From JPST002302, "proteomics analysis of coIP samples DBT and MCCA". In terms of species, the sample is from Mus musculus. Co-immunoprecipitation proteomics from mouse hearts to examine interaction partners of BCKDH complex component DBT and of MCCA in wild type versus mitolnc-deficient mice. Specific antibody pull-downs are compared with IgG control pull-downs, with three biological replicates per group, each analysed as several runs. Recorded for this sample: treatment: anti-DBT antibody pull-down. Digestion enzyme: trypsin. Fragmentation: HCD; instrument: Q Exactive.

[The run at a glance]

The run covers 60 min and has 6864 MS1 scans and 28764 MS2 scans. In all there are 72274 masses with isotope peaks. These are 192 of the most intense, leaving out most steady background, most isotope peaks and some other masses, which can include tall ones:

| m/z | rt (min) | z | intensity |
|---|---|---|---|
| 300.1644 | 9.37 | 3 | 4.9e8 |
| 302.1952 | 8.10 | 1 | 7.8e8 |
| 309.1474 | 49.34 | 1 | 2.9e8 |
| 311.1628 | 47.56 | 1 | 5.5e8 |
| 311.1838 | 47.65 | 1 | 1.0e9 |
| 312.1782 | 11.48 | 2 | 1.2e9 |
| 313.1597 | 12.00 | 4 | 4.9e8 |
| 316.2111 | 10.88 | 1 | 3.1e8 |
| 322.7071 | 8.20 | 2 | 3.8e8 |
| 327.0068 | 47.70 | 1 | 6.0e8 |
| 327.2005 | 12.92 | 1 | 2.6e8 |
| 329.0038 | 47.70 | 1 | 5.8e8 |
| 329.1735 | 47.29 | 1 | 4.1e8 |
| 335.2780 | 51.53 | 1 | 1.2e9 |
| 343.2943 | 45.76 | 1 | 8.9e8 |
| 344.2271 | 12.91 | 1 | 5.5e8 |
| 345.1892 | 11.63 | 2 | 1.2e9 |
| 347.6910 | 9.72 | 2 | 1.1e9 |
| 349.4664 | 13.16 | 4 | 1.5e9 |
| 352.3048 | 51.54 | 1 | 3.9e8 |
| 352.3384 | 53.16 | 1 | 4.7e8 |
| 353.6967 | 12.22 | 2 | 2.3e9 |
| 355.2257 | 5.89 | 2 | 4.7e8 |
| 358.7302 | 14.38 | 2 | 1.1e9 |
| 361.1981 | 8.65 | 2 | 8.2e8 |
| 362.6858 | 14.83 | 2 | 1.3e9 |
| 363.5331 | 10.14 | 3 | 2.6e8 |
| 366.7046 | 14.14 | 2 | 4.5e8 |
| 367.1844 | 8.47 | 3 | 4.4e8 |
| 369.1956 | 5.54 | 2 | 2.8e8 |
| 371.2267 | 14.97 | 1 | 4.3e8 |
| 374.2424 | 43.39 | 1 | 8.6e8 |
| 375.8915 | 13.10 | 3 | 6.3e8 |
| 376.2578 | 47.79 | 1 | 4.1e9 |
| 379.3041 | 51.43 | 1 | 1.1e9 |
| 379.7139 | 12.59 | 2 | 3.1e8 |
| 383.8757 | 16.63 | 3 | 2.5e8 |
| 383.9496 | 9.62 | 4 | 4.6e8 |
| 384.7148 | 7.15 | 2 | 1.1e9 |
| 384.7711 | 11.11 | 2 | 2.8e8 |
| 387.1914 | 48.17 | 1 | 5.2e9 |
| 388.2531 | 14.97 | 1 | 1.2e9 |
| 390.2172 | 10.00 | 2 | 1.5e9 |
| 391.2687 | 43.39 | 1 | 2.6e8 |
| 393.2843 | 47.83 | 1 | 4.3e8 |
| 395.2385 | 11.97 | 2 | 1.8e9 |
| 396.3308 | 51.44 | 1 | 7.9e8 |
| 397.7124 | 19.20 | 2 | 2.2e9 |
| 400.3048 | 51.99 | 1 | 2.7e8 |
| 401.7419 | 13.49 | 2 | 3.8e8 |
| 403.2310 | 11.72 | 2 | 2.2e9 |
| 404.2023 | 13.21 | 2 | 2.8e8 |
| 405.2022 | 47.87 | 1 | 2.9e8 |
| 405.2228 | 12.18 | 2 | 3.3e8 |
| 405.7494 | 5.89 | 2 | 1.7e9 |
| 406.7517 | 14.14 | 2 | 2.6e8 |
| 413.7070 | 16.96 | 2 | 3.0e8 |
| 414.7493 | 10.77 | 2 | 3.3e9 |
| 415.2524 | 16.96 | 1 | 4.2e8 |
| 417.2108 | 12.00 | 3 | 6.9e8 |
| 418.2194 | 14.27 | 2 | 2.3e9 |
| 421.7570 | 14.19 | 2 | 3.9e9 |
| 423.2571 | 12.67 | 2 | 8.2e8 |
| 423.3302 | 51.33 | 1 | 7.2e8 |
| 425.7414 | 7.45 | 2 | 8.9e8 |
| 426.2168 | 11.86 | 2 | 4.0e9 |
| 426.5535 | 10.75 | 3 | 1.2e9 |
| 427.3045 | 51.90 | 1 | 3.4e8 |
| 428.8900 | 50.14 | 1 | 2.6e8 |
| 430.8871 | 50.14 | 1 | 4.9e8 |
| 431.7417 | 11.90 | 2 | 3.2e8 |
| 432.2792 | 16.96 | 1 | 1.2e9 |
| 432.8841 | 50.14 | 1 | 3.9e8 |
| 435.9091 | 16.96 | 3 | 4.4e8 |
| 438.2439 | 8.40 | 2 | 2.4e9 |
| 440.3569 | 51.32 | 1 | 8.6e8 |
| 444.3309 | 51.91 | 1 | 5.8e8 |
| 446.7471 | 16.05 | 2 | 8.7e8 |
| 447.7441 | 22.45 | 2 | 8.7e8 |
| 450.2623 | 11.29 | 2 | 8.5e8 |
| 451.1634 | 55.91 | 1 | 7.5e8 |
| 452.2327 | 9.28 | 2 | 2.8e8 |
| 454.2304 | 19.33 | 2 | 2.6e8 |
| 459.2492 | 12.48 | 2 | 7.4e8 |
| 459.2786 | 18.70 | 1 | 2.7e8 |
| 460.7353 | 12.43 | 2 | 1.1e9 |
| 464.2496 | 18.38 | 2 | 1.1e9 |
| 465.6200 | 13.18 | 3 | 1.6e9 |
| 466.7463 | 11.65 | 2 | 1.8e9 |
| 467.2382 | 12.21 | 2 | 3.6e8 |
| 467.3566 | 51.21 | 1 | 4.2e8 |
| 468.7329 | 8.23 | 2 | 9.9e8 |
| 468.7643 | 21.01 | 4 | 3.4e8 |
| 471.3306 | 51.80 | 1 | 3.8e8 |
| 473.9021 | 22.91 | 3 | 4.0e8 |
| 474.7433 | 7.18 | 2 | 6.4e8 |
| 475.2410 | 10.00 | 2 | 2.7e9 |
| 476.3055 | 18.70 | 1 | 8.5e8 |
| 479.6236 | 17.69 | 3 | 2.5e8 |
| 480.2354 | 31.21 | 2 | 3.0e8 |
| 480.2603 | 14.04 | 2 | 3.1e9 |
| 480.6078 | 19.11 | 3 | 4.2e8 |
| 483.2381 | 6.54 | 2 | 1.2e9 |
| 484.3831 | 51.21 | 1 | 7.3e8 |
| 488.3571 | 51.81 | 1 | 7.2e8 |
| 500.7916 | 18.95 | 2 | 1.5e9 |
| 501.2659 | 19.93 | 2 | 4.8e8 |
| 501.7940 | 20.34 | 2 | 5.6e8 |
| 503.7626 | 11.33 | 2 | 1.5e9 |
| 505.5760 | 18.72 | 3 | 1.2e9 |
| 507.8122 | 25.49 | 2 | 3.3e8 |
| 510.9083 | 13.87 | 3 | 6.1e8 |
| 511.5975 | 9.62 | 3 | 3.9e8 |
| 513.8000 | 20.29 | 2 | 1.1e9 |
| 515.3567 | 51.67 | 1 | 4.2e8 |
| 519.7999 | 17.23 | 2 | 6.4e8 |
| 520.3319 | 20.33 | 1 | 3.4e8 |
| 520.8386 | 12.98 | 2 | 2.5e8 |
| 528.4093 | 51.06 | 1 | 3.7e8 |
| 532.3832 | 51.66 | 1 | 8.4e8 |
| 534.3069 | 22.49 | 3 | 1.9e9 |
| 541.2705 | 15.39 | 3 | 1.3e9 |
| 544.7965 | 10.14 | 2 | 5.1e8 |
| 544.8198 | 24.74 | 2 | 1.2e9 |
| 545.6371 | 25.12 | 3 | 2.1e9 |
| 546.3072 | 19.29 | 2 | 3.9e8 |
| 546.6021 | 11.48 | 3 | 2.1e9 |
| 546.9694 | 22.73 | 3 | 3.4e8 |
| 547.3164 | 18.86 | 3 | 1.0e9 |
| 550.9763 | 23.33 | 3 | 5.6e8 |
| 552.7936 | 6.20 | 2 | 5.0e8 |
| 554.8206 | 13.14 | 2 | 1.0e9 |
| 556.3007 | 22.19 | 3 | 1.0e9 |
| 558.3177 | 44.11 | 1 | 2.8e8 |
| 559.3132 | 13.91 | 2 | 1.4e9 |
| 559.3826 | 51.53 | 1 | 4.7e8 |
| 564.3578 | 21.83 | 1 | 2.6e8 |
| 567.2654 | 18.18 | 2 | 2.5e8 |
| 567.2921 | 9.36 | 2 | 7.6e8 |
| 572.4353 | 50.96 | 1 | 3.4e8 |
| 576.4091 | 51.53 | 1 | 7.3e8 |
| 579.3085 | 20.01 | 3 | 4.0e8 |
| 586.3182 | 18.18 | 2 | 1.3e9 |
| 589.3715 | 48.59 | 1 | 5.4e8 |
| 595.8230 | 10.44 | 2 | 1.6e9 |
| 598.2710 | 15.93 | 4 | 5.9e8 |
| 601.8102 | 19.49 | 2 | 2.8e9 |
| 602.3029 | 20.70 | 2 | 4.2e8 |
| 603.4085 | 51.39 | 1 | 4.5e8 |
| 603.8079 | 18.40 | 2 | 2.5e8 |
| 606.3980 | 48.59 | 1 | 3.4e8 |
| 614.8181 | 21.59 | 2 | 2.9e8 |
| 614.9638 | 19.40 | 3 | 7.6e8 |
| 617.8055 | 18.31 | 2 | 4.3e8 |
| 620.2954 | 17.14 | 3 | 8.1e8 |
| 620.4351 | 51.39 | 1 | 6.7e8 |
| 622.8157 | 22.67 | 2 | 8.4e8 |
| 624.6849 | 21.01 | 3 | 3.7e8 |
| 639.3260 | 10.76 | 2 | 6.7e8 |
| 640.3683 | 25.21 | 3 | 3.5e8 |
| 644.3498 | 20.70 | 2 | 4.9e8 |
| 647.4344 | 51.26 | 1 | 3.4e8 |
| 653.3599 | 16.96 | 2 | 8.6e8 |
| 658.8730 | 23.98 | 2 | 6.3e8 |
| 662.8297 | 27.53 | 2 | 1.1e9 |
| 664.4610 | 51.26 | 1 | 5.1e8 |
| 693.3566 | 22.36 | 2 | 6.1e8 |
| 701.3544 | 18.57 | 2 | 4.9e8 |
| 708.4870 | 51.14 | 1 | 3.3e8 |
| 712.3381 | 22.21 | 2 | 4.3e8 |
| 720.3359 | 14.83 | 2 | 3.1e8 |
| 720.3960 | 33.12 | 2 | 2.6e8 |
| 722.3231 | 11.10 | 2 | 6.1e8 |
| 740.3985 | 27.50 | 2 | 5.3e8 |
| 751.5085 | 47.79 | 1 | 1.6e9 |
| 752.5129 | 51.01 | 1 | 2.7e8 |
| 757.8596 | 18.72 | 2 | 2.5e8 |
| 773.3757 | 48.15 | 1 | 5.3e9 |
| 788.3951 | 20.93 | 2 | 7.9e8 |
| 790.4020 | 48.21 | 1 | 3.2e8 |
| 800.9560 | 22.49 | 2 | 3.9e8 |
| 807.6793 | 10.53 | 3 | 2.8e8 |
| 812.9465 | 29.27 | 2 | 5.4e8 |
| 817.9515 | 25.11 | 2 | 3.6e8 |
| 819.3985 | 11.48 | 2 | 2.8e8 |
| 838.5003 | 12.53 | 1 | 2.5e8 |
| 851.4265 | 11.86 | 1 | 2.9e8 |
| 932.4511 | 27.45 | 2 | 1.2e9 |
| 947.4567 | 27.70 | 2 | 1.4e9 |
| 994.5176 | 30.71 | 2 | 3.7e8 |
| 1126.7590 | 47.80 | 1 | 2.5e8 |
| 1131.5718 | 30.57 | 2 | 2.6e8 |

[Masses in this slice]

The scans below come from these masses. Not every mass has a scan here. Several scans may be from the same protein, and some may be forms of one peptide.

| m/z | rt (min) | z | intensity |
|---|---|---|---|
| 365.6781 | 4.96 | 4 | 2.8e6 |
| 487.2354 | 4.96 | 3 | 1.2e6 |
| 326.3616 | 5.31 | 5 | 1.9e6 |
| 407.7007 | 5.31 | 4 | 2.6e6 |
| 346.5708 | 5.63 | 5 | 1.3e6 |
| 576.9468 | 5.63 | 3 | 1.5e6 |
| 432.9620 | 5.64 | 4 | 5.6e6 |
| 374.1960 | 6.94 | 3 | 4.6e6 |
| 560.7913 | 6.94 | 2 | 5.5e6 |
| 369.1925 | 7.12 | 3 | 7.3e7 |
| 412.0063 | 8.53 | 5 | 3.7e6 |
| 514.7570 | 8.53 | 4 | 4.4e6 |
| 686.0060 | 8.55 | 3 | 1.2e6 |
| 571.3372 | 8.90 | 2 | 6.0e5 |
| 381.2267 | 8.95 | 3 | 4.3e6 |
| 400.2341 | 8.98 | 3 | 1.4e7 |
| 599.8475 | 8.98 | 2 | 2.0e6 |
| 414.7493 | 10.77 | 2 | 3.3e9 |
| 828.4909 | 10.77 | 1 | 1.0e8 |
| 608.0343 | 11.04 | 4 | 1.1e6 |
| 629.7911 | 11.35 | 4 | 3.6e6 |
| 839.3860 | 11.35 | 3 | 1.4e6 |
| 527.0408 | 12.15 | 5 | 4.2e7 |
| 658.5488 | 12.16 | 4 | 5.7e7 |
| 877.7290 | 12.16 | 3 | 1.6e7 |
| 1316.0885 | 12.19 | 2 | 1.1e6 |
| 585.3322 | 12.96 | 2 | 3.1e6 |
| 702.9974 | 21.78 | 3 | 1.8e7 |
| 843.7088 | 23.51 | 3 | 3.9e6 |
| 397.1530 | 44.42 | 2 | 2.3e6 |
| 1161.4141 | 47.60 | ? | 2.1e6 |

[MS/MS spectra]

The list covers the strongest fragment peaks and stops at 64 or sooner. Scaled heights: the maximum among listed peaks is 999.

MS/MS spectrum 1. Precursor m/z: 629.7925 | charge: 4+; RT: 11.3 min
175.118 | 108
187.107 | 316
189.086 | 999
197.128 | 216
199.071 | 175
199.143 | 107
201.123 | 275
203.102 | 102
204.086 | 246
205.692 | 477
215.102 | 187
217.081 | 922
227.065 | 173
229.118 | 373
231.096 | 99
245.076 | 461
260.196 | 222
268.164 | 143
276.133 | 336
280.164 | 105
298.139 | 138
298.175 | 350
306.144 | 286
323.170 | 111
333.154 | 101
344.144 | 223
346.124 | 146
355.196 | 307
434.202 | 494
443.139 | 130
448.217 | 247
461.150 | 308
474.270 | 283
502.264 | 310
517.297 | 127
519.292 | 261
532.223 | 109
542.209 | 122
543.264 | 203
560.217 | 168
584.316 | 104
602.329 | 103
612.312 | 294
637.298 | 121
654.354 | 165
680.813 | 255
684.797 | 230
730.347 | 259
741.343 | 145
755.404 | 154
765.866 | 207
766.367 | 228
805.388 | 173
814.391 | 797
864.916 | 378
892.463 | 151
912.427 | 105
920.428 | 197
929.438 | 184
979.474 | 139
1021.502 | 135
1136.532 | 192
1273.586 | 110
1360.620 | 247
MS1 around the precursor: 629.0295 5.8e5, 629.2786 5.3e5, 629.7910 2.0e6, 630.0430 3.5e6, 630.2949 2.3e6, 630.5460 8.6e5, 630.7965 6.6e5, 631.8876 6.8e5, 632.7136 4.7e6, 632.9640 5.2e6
Marked peaks:
- y2 +IK, 260.20
- y4 +QE, 517.30
- y5 +H, 654.35
- y6 +T, 755.40
- y7 +H, 892.46
- y8 +E, 1021.50
- y9 +D, 1136.53
- y10 +H, 1273.59
- y10(2+), 637.30
- y11 +S, 1360.62
- y11(2+), 680.81
- y12(2+) +V, 730.35
- y13(2+) +A, 765.87
- y14(2+) +P, 814.39
- y14(3+), 543.26
- y15(2+) +T, 864.92
- y16(2+) +E, 929.44
- b2 +SE, 217.08
- b3 +E, 346.12
- b4 +D, 461.15
- b5 +V, 560.22
- y14-H2O(2+), 805.39
- y16-H2O(2+), 920.43
- b2-H2O, 199.07
- b4-H2O, 443.14
- b5-H2O, 542.21
- a2, 189.09
- a5, 532.22
- int VS, 187.11
- int VV, 199.14
- int VE-CO, 201.12
- int ET-CO, 203.10
- int DV, 215.10
- int ED-H2O, 227.07
- int VE, 229.12
- int ET, 231.10
- int ED, 245.08
- int PAV, 268.16
- int EDV, 344.14
- int PAVS, 355.20
- y13(2+) M+1, 766.37
Candidate: SEEDVVETPAVSHDEHTHQEIK
Confidence in the match: almost certain

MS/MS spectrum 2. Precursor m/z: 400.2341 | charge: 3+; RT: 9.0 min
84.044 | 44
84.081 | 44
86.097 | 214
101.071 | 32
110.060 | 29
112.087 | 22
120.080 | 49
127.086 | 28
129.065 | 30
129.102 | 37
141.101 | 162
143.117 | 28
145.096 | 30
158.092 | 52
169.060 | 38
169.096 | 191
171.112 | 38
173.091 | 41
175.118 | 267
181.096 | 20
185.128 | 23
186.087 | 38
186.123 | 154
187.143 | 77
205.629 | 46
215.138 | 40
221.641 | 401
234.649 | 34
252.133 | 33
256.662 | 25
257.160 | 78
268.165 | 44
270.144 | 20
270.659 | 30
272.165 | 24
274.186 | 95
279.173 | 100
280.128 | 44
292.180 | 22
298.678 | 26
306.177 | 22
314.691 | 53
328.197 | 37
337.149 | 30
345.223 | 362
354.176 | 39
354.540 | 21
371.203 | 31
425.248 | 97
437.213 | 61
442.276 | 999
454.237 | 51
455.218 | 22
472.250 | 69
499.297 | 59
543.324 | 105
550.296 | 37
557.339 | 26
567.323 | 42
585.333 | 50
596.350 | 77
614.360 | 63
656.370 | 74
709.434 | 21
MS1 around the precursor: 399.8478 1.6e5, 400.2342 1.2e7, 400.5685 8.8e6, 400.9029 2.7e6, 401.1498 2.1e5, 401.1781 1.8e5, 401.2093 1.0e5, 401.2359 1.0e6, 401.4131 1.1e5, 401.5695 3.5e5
Marked peaks:
- y1 +R, 175.12
- y2 +V, 274.19
- y3 +A, 345.22
- y4 +P, 442.28
- y4(2+), 221.64
- y5 +T, 543.32
- y5(2+), 272.17
- y6 +A, 614.36
- b2 +GQ, 186.09
- b3 +K[+57.0215], 371.20
- b4 +T, 472.25
- b5 +L, 585.33
- b6 +A, 656.37
- y2-NH3, 257.16
- y3-NH3, 328.20
- y4-NH3, 425.25
- y6-H2O, 596.35
- y6-H2O(2+), 298.68
- y7-H2O, 709.43
- b2-NH3, 169.06
- b3-NH3, 354.18
- b4-H2O, 454.24
- b5-H2O, 567.32
- a2, 158.09
- a5, 557.34
- int PA-CO, 141.10
- int AV-CO, 143.12
- int AT-CO, 145.10
- int PA, 169.10
- int AV, 171.11
- int AT, 173.09
- int LA, 185.13
- int TL-CO, 187.14
- int TL, 215.14
- int ATP-H2O, 252.13
- int PAV, 268.17
- int ATP, 270.14
- imm Q-NH3, 84.04
- imm L/I, 86.10
- imm Q, 101.07
- imm R-NH3, 112.09
Candidate: GQK[+57.0215]TLATPAVR
Confidence in the match: highly likely

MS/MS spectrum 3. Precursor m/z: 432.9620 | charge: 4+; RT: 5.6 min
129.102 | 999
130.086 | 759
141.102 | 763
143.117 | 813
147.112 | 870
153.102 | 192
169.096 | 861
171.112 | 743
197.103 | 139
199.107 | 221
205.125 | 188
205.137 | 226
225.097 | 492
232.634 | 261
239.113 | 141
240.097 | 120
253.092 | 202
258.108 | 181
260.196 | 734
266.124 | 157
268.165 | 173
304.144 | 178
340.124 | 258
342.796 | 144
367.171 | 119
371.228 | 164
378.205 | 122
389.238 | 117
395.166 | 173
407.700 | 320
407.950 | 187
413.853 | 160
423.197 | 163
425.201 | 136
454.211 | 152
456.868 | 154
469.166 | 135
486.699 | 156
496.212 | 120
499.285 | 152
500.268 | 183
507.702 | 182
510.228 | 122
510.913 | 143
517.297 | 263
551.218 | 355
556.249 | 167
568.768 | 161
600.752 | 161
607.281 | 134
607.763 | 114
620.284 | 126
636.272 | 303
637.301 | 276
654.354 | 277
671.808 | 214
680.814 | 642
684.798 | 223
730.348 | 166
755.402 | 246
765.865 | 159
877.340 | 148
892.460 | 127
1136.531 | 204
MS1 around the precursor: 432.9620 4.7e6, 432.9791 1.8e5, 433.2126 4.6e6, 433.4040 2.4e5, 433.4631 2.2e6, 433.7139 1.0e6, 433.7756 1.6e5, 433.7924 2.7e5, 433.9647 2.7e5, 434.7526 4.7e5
Compared with scan 1, this peptide measures about 787.32 Da lighter. Shared peaks include that scan's y5, y6, y7, y9, y10(2+), y11(2+), y12(2+) and y13(2+).
Marked peaks:
- y1 +K, 147.11
- y2 +I, 260.20
- y3 +E, 389.24
- y4 +Q, 517.30
- y5 +H, 654.35
- y6 +T, 755.40
- y6(2+), 378.21
- y7 +H, 892.46
- y9 +DE, 1136.53
- y9(2+), 568.77
- y10(2+) +H, 637.30
- y10(3+), 425.20
- y11(2+) +S, 680.81
- y11(3+), 454.21
- y12(2+) +V, 730.35
- y13(2+) +A, 765.87
- y13(3+), 510.91
- y14(4+) +P, 407.70
- b2 +TP, 199.11
- y1-H2O, 129.10
- y1-NH3, 130.09
- y3-H2O, 371.23
- y4-H2O, 499.29
- y4-NH3, 500.27
- y11-H2O(2+), 671.81
- a2, 171.11
- int PA-CO, 141.10
- int PA, 169.10
- int SH-CO, 197.10
- int SH, 225.10
- int HT, 239.11
- int QE-H2O, 240.10
- int HD, 253.09
- int QE, 258.11
- int HQ, 266.12
- int PAV, 268.17
- int SHD, 340.12
- int THQ, 367.17
- int HQE, 395.17
- int SHDE, 469.17
- int THQE, 496.21
- int PAVSHD, 607.28
- y14(4+) M+1, 407.95
Candidate: TPAVSHDEHTHQEIK
Confidence in the match: almost certain

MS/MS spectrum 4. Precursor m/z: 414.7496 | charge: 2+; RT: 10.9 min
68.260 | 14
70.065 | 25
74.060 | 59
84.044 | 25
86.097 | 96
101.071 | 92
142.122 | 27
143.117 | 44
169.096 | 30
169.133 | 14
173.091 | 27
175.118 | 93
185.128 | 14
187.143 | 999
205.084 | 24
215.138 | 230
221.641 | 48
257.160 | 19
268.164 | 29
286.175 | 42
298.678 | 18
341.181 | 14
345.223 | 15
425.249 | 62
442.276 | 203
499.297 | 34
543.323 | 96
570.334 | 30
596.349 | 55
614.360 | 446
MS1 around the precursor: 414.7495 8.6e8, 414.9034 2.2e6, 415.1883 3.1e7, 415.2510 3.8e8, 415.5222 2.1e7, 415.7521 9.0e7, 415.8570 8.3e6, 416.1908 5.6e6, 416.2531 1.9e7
Compared with scan 2, this peptide measures about 370.20 Da lighter. Shared peaks include that scan's y1, y3, y4, y4(2+), y5 and y6. Moved by the same mass: that scan's b5 to 215.14 (b2 here), b6 to 286.18 (b3 here).
Marked peaks:
- y1 +R, 175.12
- y3 +AV, 345.22
- y4 +P, 442.28
- y4(2+), 221.64
- y5 +T, 543.32
- y6 +A, 614.36
- b2 +TL, 215.14
- b3 +A, 286.18
- y2-NH3, 257.16
- y4-NH3, 425.25
- y6-H2O, 596.35
- y6-H2O(2+), 298.68
- b3-H2O, 268.16
- a1, 74.06
- a2, 187.14
- int PA, 169.10
- int AT, 173.09
- int LA, 185.13
- int ATPA, 341.18
- imm P, 70.07
- imm L/I, 86.10
Candidate: TLATPAVR
Confidence in the match: almost certain

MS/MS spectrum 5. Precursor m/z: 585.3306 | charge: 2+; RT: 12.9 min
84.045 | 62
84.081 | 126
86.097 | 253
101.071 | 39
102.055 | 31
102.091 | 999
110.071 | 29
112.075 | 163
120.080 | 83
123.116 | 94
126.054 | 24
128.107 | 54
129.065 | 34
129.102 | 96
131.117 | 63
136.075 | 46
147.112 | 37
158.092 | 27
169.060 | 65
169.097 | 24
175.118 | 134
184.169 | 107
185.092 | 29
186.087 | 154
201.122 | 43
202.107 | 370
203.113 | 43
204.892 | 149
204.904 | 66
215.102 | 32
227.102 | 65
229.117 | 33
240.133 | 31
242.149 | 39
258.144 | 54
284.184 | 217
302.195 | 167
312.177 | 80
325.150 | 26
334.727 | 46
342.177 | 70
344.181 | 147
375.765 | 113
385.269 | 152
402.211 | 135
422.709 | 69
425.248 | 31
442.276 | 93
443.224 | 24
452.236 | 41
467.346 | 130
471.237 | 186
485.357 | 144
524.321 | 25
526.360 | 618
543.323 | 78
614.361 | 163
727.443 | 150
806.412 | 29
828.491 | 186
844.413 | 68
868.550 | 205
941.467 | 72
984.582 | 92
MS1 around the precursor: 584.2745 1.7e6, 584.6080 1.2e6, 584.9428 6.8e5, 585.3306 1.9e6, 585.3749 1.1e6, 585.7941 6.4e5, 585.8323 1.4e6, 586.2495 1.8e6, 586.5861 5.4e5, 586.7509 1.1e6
Against scan 2, this peptide measures about 29.03 Da lighter. Shared peaks include scan 2's b2, y1, y4, y5 and y6. Shifted by that mass: that scan's b3 to 342.18, b4 to 443.22.
Marked peaks:
- y1 +R, 175.12
- y4 +PAV, 442.28
- y5 +T, 543.32
- y6 +A, 614.36
- y7 +L, 727.44
- y8 +T, 828.49
- y9 +K[+27.9949], 984.58
- b2 +GQ, 186.09
- b3 +K[+27.9949], 342.18
- b4 +T, 443.22
- y4-NH3, 425.25
- b2-NH3, 169.06
- b3-NH3, 325.15
- a2, 158.09
- imm Q-NH3, 84.05
- imm L/I, 86.10
- imm Q, 101.07
Candidate: GQK[+27.9949]TLATPAVR
Confidence in the match: highly likely

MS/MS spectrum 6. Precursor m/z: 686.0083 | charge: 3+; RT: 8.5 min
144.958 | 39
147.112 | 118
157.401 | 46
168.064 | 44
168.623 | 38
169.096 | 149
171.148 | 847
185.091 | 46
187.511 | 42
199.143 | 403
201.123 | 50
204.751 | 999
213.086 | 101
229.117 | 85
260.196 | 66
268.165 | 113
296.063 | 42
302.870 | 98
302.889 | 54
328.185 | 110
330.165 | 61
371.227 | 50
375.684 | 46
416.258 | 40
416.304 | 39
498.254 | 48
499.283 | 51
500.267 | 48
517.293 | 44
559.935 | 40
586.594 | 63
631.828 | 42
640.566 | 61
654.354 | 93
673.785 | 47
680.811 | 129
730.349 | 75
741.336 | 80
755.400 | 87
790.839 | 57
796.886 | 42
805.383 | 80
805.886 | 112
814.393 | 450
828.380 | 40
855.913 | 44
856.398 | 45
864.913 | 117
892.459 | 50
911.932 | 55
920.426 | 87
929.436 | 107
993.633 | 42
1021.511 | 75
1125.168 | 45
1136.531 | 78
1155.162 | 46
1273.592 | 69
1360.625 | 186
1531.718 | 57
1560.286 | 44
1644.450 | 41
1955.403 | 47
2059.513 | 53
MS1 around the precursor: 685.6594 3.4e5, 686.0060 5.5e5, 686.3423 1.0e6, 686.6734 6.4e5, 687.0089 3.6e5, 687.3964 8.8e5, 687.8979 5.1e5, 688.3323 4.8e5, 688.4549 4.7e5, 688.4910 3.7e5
Compared with scan 3, the neutral mass is about 327.18 Da heavier. The peaks in common include that scan's y2, y4, y5, y6, y7, y9, y11(2+) and y12(2+). Shifted by that mass, divided by the ion's charge: scan 3's y13(2+) to 929.44 (y16(2+) here).
Marked peaks:
- y1 +K, 147.11
- y2 +I, 260.20
- y4 +QE, 517.29
- y5 +H, 654.35
- y6 +T, 755.40
- y7 +H, 892.46
- y8 +E, 1021.51
- y9 +D, 1136.53
- y10 +H, 1273.59
- y11 +S, 1360.63
- y11(2+), 680.81
- y12(2+) +V, 730.35
- y14(2+) +PA, 814.39
- y15(2+) +T, 864.91
- y16(2+) +E, 929.44
- b2 +VV, 199.14
- b3 +E, 328.19
- y3-H2O, 371.23
- y4-H2O, 499.28
- y4-NH3, 500.27
- y14-H2O(2+), 805.38
- y14-NH3(2+), 805.89
- y15-H2O(2+), 855.91
- y15-NH3(2+), 856.40
- y16-H2O(2+), 920.43
- a2, 171.15
- int PA, 169.10
- int VE-CO, 201.12
- int VE, 229.12
- int PAV, 268.17
- int VET, 330.17
Candidate: VVETPAVSHDEHTHQEIK
Confidence in the match: almost certain

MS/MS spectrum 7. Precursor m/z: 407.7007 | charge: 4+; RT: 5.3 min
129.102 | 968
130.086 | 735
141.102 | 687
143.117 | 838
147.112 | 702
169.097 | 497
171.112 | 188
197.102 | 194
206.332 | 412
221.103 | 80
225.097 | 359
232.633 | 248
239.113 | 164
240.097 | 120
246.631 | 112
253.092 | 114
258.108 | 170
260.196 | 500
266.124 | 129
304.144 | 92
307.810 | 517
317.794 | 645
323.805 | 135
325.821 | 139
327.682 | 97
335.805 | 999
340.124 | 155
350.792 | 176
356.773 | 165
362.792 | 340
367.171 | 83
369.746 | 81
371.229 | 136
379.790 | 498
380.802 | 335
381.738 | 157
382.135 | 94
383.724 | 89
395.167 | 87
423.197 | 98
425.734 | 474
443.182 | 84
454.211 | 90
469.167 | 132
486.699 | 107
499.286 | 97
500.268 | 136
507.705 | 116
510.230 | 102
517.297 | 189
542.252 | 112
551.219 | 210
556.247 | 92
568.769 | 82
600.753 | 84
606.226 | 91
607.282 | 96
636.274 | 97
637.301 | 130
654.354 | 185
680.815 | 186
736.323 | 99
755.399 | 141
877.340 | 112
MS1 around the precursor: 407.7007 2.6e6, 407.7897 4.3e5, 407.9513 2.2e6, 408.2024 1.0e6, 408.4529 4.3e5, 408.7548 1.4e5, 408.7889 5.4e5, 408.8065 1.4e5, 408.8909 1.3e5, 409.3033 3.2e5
Against scan 3, the neutral mass is about 101.05 Da lighter. Recurring here: scan 3's y2, y4, y5, y6, y9(2+), y10(2+), y11(2+) and y11(3+). Shifted by that mass, divided by the ion's charge: scan 3's y6(2+) to 327.68 (y5(2+) here).
Marked peaks:
- y1 +K, 147.11
- y2 +I, 260.20
- y4 +QE, 517.30
- y5 +H, 654.35
- y5(2+), 327.68
- y6 +T, 755.40
- y9(2+) +DEH, 568.77
- y10(2+) +H, 637.30
- y11(2+) +S, 680.82
- y11(3+), 454.21
- b2 +PA, 169.10
- b5(2+) +VSH, 246.63
- b6 +D, 607.28
- b6(2+), 304.14
- b7 +E, 736.32
- b10(2+) +HTH, 556.25
- y1-H2O, 129.10
- y1-NH3, 130.09
- y3-H2O, 371.23
- y4-H2O, 499.29
- y4-NH3, 500.27
- a2, 141.10
- int SHD, 340.12
- int THQ, 367.17
- int HDE, 382.14
- int HQE, 395.17
- int SHDE, 469.17
Candidate: PAVSHDEHTHQEIK
Confidence in the match: almost certain

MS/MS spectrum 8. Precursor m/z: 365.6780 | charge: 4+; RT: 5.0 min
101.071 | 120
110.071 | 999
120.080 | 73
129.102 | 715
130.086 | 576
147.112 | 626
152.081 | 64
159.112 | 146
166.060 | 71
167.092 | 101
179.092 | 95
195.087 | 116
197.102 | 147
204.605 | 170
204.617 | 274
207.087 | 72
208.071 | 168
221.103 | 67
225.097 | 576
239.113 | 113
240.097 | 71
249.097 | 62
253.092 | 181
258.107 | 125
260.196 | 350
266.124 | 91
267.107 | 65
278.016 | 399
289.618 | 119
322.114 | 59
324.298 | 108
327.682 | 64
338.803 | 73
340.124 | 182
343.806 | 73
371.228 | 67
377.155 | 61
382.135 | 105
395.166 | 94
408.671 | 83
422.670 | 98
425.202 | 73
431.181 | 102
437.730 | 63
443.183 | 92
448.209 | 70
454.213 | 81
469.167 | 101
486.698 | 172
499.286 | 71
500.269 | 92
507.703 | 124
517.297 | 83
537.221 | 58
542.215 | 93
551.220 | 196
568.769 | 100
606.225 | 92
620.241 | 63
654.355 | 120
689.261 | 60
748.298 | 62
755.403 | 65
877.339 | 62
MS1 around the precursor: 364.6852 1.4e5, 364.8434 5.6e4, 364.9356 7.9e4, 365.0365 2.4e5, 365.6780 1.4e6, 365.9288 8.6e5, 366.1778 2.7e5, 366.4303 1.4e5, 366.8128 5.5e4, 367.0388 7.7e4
Compared with scan 7, the neutral mass is about 168.09 Da lighter. The peaks in common include scan 7's y1, y2, y4, y5, y5(2+), y6, y9(2+) and y11(3+).
Marked peaks:
- y1 +K, 147.11
- y2 +I, 260.20
- y4 +QE, 517.30
- y5 +H, 654.36
- y5(2+), 327.68
- y6 +T, 755.40
- y9(2+) +DEH, 568.77
- y10(3+) +H, 425.20
- y11(3+) +S, 454.21
- y1-H2O, 129.10
- y1-NH3, 130.09
- y3-H2O, 371.23
- y4-H2O, 499.29
- y4-NH3, 500.27
- y7-H2O(2+), 437.73
- a2, 159.11
- int SHD-H2O, 322.11
- int SHD, 340.12
- int HQE-H2O, 377.16
- int HDE, 382.14
- int HQE, 395.17
- int SHDE, 469.17
- imm Q, 101.07
- imm H, 110.07
Candidate: VSHDEHTHQEIK
Confidence in the match: almost certain

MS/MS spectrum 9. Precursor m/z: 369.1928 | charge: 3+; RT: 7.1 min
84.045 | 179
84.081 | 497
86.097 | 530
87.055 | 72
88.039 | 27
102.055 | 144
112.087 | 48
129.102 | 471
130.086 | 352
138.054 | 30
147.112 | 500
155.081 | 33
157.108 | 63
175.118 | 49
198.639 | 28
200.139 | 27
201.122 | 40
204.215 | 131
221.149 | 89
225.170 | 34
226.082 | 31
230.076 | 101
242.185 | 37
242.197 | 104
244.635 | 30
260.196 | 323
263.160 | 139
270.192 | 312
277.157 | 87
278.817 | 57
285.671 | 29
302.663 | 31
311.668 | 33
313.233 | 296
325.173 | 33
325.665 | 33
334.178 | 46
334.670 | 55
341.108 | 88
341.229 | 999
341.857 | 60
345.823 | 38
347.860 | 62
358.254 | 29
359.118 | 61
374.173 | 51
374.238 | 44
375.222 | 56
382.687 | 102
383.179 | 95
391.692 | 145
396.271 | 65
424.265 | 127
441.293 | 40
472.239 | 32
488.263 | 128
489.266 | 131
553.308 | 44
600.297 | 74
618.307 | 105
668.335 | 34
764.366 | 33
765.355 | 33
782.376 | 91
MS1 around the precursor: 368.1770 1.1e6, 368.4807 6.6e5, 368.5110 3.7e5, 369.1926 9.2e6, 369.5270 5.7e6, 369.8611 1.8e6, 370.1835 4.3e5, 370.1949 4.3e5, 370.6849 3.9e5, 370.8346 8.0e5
Marked peaks:
- y1 +K, 147.11
- y2 +I, 260.20
- y3 +N[+0.9840], 375.22
- y4 +N, 489.27
- y5 +E, 618.31
- y6(2+) +M[+15.9949], 383.18
- b2 +RL, 270.19
- b3 +A, 341.23
- b4 +M[+15.9949], 488.26
- b4(2+), 244.64
- y1-H2O, 129.10
- y1-NH3, 130.09
- y2-H2O, 242.19
- y4-NH3, 472.24
- y5-H2O, 600.30
- y6-H2O(2+), 374.17
- b4-CH4SO, 424.27
- b5-CH4SO, 553.31
- b7-CH4SO, 782.38
- a2, 242.20
- a3, 313.23
- parent-CH4SO(3+), 347.86
- int NN[+0.9840], 230.08
- int ENN[+0.9840]-H2O, 341.11
- int ENN[+0.9840], 359.12
- imm E-H2O, 84.05
- imm K-NH3, 84.08
- imm L/I, 86.10
- imm N, 87.06
- imm E, 102.06
- imm R-NH3, 112.09
Candidate: RLAM[+15.9949]ENN[+0.9840]IK
Confidence in the match: more likely than not
Also possible: RLAM[+15.9949]EN[+0.9840]NIK (less likely)

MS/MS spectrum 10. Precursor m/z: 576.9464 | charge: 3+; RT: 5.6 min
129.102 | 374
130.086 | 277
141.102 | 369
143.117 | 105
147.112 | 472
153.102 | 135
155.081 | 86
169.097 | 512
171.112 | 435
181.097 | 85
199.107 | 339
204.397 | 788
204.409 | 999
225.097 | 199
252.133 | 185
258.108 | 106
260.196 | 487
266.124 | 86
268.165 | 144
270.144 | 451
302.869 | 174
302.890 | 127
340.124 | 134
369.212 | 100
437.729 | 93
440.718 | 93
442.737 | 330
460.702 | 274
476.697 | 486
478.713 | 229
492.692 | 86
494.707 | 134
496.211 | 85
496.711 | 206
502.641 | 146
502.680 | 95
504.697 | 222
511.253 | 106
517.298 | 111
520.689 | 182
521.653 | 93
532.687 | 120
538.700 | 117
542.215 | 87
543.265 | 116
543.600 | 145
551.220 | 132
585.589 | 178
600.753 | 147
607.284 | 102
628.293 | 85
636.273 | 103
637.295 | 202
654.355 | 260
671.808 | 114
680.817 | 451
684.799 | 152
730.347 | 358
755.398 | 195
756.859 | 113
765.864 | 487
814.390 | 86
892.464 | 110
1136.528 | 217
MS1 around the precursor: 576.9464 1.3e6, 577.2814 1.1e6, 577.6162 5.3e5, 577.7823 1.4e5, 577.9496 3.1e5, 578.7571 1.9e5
The same neutral mass as scan 3, in a different charge state and at about the same time. The peaks in common include scan 3's y5, y6, y7, y9, y10(2+), y11(2+), y12(2+) and y13(2+).
Marked peaks:
- y1 +K, 147.11
- y2 +I, 260.20
- y4 +QE, 517.30
- y5 +H, 654.36
- y6 +T, 755.40
- y7 +H, 892.46
- y8(2+) +E, 511.25
- y9 +D, 1136.53
- y10(2+) +H, 637.30
- y11(2+) +S, 680.82
- y12(2+) +V, 730.35
- y13(2+) +A, 765.86
- y14(2+) +P, 814.39
- y14(3+), 543.27
- b2 +TP, 199.11
- b3 +A, 270.14
- b4 +V, 369.21
- y1-H2O, 129.10
- y1-NH3, 130.09
- y7-H2O(2+), 437.73
- y10-H2O(2+), 628.29
- y11-H2O(2+), 671.81
- y13-H2O(2+), 756.86
- b2-H2O, 181.10
- b3-H2O, 252.13
- b9-H2O(2+), 478.71
- a2, 171.11
- int PA-CO, 141.10
- int PA, 169.10
- int SH, 225.10
- int QE, 258.11
- int HQ, 266.12
- int PAV, 268.17
- int SHD, 340.12
- int THQE, 496.21
- int PAVSHD, 607.28
- y14(3+) M+1, 543.60
Candidate: TPAVSHDEHTHQEIK
Confidence in the match: almost certain

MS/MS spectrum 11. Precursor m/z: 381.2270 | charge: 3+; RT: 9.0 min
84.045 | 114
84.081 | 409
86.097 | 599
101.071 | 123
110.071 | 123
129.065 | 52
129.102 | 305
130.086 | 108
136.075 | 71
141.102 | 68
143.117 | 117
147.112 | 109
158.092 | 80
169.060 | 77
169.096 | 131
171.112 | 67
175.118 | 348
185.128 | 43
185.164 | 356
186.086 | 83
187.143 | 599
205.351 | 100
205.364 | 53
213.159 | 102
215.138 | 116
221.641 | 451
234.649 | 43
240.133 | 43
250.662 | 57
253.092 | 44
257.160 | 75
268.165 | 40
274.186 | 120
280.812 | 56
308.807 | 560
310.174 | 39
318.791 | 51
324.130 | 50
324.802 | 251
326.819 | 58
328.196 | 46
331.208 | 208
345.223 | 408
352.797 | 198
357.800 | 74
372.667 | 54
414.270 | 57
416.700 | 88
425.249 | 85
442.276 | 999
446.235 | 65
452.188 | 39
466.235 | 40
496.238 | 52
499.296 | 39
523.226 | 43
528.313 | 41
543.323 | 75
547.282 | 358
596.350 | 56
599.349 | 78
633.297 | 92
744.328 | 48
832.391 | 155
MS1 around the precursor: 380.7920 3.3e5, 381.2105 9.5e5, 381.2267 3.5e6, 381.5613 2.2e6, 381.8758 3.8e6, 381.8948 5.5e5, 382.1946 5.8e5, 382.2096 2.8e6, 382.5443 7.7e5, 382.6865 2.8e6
Against scan 2, this peptide measures about 57.02 Da lighter. Recurring here: that scan's b2, y1, y2, y3, y4, y4(2+) and y5. Shifted by that mass: that scan's b5 to 528.31, b6 to 599.35.
Marked peaks:
- y1 +R, 175.12
- y2 +V, 274.19
- y3 +A, 345.22
- y4 +P, 442.28
- y4(2+), 221.64
- y5 +T, 543.32
- b2 +GQ, 186.09
- b5 +KTL, 528.31
- b6 +A, 599.35
- y2-NH3, 257.16
- y3-NH3, 328.20
- y4-NH3, 425.25
- y6-H2O, 596.35
- b2-NH3, 169.06
- a2, 158.09
- int PAV, 268.17
- int KTLA, 414.27
- imm Q-NH3, 84.05
- imm K-NH3, 84.08
- imm L/I, 86.10
- imm Q, 101.07
Candidate: GQKTLATPAVR
Confidence in the match: almost certain

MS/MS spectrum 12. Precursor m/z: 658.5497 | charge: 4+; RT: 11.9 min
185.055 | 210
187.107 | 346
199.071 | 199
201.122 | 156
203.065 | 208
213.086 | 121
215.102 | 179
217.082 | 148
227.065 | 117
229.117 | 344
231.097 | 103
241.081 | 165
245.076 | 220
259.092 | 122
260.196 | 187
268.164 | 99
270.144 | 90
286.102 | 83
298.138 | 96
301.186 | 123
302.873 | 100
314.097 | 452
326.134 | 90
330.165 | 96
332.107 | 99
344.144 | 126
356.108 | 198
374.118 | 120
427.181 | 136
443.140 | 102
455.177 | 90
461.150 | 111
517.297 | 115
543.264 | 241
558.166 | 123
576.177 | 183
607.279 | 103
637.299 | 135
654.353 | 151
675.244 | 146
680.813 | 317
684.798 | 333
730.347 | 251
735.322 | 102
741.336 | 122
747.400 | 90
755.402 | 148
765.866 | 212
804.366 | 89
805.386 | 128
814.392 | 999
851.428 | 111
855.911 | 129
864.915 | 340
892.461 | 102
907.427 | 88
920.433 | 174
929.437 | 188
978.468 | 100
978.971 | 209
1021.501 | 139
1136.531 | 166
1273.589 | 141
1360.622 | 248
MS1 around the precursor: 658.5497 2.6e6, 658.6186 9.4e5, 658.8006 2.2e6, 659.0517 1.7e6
Compared with scan 1, the neutral mass is about 115.03 Da heavier. Shared peaks include scan 1's y11, y11(2+), y12(2+), y13(2+), y14(2+), y14(3+), y15(2+) and y16(2+). Moved by the same mass: that scan's b2 to 332.11 (b3 here), b3 to 461.15 (b4 here), b4 to 576.18 (b5 here), b5 to 675.24 (b6 here).
Marked peaks:
- y2 +IK, 260.20
- y4 +QE, 517.30
- y5 +H, 654.35
- y6 +T, 755.40
- y7 +H, 892.46
- y8 +E, 1021.50
- y9 +D, 1136.53
- y10 +H, 1273.59
- y10(2+), 637.30
- y11 +S, 1360.62
- y11(2+), 680.81
- y12(2+) +V, 730.35
- y13(2+) +A, 765.87
- y14(2+) +P, 814.39
- y14(3+), 543.26
- y15(2+) +T, 864.92
- y16(2+) +E, 929.44
- y17(2+) +V, 978.97
- b2 +DS, 203.07
- b3 +E, 332.11
- b4 +E, 461.15
- b5 +D, 576.18
- b6 +V, 675.24
- y14-H2O(2+), 805.39
- y15-H2O(2+), 855.91
- y16-H2O(2+), 920.43
- b2-H2O, 185.06
- b3-H2O, 314.10
- b4-H2O, 443.14
- b5-H2O, 558.17
- int VS, 187.11
- int SE-H2O, 199.07
- int VE-CO, 201.12
- int ET-H2O, 213.09
- int DV, 215.10
- int SE, 217.08
- int ED-H2O, 227.07
- int VE, 229.12
- int ET, 231.10
- int EE-H2O, 241.08
- int ED, 245.08
- int EE, 259.09
- int PAV, 268.16
- int TPA, 270.14
- int EDV-H2O, 326.13
- int VET, 330.17
- int EDV, 344.14
- int EED-H2O, 356.11
- int EED, 374.12
- int PAVSHD, 607.28
Candidate: DSEEDVVETPAVSHDEHTHQEIK
Confidence in the match: almost certain

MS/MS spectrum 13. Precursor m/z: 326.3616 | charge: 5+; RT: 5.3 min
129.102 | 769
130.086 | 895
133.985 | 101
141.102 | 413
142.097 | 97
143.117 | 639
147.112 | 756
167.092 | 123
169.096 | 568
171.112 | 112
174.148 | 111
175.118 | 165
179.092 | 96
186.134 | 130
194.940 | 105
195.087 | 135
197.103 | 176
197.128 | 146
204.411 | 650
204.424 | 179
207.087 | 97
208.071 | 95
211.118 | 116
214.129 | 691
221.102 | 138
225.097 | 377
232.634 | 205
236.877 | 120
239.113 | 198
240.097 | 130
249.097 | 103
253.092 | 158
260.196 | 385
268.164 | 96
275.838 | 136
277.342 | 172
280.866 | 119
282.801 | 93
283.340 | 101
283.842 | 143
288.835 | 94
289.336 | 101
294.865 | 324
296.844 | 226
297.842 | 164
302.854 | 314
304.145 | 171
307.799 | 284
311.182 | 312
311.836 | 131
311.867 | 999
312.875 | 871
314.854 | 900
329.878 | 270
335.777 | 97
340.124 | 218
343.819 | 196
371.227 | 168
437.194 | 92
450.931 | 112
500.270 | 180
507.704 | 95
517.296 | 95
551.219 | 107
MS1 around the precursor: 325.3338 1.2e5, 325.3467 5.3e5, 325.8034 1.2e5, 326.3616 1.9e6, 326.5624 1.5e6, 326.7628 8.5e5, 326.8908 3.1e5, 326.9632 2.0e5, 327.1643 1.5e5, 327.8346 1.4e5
Same neutral mass as scan 7, in a different charge state and at about the same time. The peaks in common include scan 7's b2, b6(2+), y1, y2 and y4.
Marked peaks:
- y1 +K, 147.11
- y2 +I, 260.20
- y4 +QE, 517.30
- b2 +PA, 169.10
- b3 +V, 268.16
- b6(2+) +SHD, 304.15
- b8(2+) +EH, 437.19
- y1-H2O, 129.10
- y1-NH3, 130.09
- y3-H2O, 371.23
- y4-NH3, 500.27
- a2, 141.10
- int SHD, 340.12
Candidate: PAVSHDEHTHQEIK
Confidence in the match: almost certain

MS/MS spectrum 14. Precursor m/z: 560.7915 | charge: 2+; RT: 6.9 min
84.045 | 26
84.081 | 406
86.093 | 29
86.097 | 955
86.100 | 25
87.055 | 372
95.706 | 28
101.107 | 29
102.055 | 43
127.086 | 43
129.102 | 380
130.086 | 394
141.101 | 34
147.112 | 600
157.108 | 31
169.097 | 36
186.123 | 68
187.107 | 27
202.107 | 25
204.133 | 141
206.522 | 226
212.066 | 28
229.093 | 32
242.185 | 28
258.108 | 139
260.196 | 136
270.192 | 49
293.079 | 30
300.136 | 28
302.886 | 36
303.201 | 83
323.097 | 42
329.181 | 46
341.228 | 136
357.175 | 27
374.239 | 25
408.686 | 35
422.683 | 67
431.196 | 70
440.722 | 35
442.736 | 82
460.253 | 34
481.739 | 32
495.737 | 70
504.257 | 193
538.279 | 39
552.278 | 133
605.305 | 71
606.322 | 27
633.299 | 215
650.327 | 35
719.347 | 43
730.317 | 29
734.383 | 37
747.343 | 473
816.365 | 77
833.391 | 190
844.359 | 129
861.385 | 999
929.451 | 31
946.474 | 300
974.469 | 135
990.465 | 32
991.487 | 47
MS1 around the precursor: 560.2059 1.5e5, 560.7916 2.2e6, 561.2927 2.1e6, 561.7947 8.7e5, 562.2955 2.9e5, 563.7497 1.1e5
Marked peaks:
- y1 +K, 147.11
- y2 +I, 260.20
- y3 +N, 374.24
- b2 +RL, 270.19
- b3 +A, 341.23
- b4 +M[+31.9898], 504.26
- b5 +E, 633.30
- b6 +N, 747.34
- b7 +N, 861.39
- b7(2+), 431.20
- b8 +I, 974.47
- y1-H2O, 129.10
- y1-NH3, 130.09
- y2-H2O, 242.19
- b6-NH3, 730.32
- b7-NH3, 844.36
- b7-NH3(2+), 422.68
- a5, 605.31
- a6, 719.35
- a7, 833.39
- a8, 946.47
- parent-NH3(2+), 552.28
- int NN, 229.09
- int M[+31.9898]E, 293.08
- imm E-H2O, 84.05
- imm K-NH3, 84.08
- imm L/I, 86.10
- imm N, 87.06
- imm K, 101.11
- imm E, 102.06
Candidate: RLAM[+31.9898]ENNIK
Confidence in the match: highly likely

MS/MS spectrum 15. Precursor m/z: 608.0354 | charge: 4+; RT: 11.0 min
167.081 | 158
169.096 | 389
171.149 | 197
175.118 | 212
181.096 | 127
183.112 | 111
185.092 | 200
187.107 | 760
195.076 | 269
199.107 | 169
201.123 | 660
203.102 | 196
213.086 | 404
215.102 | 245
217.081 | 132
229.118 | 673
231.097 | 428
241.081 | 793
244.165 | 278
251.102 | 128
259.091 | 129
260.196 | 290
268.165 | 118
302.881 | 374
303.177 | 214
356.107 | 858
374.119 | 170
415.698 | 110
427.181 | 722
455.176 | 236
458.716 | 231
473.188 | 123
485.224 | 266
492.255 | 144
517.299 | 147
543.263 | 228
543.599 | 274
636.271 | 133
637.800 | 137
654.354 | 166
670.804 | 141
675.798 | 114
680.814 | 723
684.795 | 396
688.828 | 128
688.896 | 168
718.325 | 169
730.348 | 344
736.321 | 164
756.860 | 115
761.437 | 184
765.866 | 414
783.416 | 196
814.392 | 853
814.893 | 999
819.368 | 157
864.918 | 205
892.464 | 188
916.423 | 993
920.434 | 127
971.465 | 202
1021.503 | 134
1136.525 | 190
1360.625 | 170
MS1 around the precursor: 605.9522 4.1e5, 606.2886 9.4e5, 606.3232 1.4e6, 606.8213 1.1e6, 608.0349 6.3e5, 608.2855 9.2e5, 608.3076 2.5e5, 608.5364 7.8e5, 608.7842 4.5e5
Against scan 1, this peptide measures about 87.03 Da lighter. Recurring here: scan 1's y9, y11, y11(2+), y12(2+), y13(2+), y14(2+), y14(3+) and y15(2+). Shifted by that mass: scan 1's b3 to 259.09 (b2 here), b4 to 374.12 (b3 here), b5 to 473.19 (b4 here).
Marked peaks:
- y2 +IK, 260.20
- y4 +QE, 517.30
- y5 +H, 654.35
- y7 +HT, 892.46
- y8 +E, 1021.50
- y9 +D, 1136.53
- y11 +SH, 1360.63
- y11(2+), 680.81
- y12(2+) +V, 730.35
- y13(2+) +A, 765.87
- y14(2+) +P, 814.39
- y14(3+), 543.26
- y15(2+) +T, 864.92
- b2 +EE, 259.09
- b3 +D, 374.12
- b4 +V, 473.19
- y13-H2O(2+), 756.86
- y16-H2O(2+), 920.43
- b2-H2O, 241.08
- b3-H2O, 356.11
- b4-H2O, 455.18
- a2, 231.10
- int PAV, 268.17
- int PAVSH, 492.26
- y14(3+) M+1, 543.60
- y14(2+) M+1, 814.89
Candidate: EEDVVETPAVSHDEHTHQEIK
Confidence in the match: almost certain

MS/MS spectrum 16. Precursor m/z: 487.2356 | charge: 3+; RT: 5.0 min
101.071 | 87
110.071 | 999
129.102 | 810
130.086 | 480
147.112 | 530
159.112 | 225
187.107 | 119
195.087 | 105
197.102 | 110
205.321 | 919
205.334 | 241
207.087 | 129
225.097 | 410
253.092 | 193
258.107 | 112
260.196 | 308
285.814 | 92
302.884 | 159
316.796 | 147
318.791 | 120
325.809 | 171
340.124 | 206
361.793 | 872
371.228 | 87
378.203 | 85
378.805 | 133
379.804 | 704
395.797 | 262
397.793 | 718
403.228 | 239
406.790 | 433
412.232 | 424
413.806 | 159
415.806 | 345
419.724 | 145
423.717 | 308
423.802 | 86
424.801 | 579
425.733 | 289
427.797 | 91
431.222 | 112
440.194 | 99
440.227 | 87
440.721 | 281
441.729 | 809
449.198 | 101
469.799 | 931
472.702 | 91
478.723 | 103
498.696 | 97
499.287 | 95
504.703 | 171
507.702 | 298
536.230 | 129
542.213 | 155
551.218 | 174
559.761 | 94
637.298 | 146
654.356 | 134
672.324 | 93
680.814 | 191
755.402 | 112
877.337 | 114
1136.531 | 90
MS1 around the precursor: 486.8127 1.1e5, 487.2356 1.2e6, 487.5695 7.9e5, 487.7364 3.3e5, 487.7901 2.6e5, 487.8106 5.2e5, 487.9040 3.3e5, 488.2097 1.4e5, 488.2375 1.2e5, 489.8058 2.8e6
Same neutral mass as scan 8, in a different charge state and at about the same time. The peaks in common include that scan's y1, y2, y5 and y6.
Marked peaks:
- y1 +K, 147.11
- y2 +I, 260.20
- y5 +HQE, 654.36
- y6 +T, 755.40
- y6(2+), 378.20
- y9 +DEH, 1136.53
- y10(2+) +H, 637.30
- y11(2+) +S, 680.81
- b2 +VS, 187.11
- b9(2+), 536.23
- y1-H2O, 129.10
- y1-NH3, 130.09
- y3-H2O, 371.23
- y4-H2O, 499.29
- y9-H2O(2+), 559.76
- a2, 159.11
- int SHD, 340.12
- imm Q, 101.07
- imm H, 110.07
Candidate: VSHDEHTHQEIK
Confidence in the match: almost certain

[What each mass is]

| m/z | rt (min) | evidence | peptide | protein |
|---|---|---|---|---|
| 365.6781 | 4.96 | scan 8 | VSHDEHTHQEIK | Dbt |
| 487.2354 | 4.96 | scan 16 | VSHDEHTHQEIK | Dbt |
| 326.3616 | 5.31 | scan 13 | PAVSHDEHTHQEIK | Dbt |
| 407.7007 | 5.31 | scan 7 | PAVSHDEHTHQEIK | Dbt |
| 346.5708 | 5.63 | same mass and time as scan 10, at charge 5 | TPAVSHDEHTHQEIK | Dbt |
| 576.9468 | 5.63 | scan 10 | TPAVSHDEHTHQEIK | Dbt |
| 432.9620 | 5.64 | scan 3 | TPAVSHDEHTHQEIK | Dbt |
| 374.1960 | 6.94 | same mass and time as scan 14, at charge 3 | RLAM[+31.9898]ENNIK | Dbt |
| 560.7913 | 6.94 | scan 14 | RLAM[+31.9898]ENNIK | Dbt |
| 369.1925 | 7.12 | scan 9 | RLAM[+15.9949]ENN[+0.9840]IK (site uncertain) | Dbt |
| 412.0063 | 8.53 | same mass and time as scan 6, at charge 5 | VVETPAVSHDEHTHQEIK | Dbt |
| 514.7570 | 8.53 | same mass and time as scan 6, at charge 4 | VVETPAVSHDEHTHQEIK | Dbt |
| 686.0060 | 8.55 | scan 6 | VVETPAVSHDEHTHQEIK | Dbt |
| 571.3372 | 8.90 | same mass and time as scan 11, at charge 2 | GQKTLATPAVR | Dbt |
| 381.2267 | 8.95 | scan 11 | GQKTLATPAVR | Dbt |
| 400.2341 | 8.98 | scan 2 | GQK[+57.0215]TLATPAVR | Dbt |
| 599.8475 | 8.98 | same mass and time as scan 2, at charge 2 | GQK[+57.0215]TLATPAVR | Dbt |
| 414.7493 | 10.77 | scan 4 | TLATPAVR | Dbt |
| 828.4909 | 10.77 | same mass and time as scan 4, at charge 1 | TLATPAVR | Dbt |
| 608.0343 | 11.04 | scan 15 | EEDVVETPAVSHDEHTHQEIK | Dbt |
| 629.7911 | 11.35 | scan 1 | SEEDVVETPAVSHDEHTHQEIK | Dbt |
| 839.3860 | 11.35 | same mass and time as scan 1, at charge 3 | SEEDVVETPAVSHDEHTHQEIK | Dbt |
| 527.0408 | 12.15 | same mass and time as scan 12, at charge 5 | DSEEDVVETPAVSHDEHTHQEIK | Dbt |
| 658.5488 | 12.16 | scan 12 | DSEEDVVETPAVSHDEHTHQEIK | Dbt |
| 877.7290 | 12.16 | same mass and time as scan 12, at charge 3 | DSEEDVVETPAVSHDEHTHQEIK | Dbt |
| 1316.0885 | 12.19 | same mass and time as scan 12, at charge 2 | DSEEDVVETPAVSHDEHTHQEIK | Dbt |
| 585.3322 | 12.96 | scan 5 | GQK[+27.9949]TLATPAVR | Dbt |
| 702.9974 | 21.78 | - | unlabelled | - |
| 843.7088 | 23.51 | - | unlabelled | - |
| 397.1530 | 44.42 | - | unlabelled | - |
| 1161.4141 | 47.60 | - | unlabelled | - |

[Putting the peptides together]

- Scans 1, 2, 3, 4, 5, 6, 7, 8, 9, 10, 11, 12, 13, 14, 15 and 16: 10 peptides of Lipoamide acyltransferase component of branched-chain alpha-keto acid dehydrogenase complex, mitochondrial (Dbt, P53395). These scans cover residues 145-187 of its 482 residues.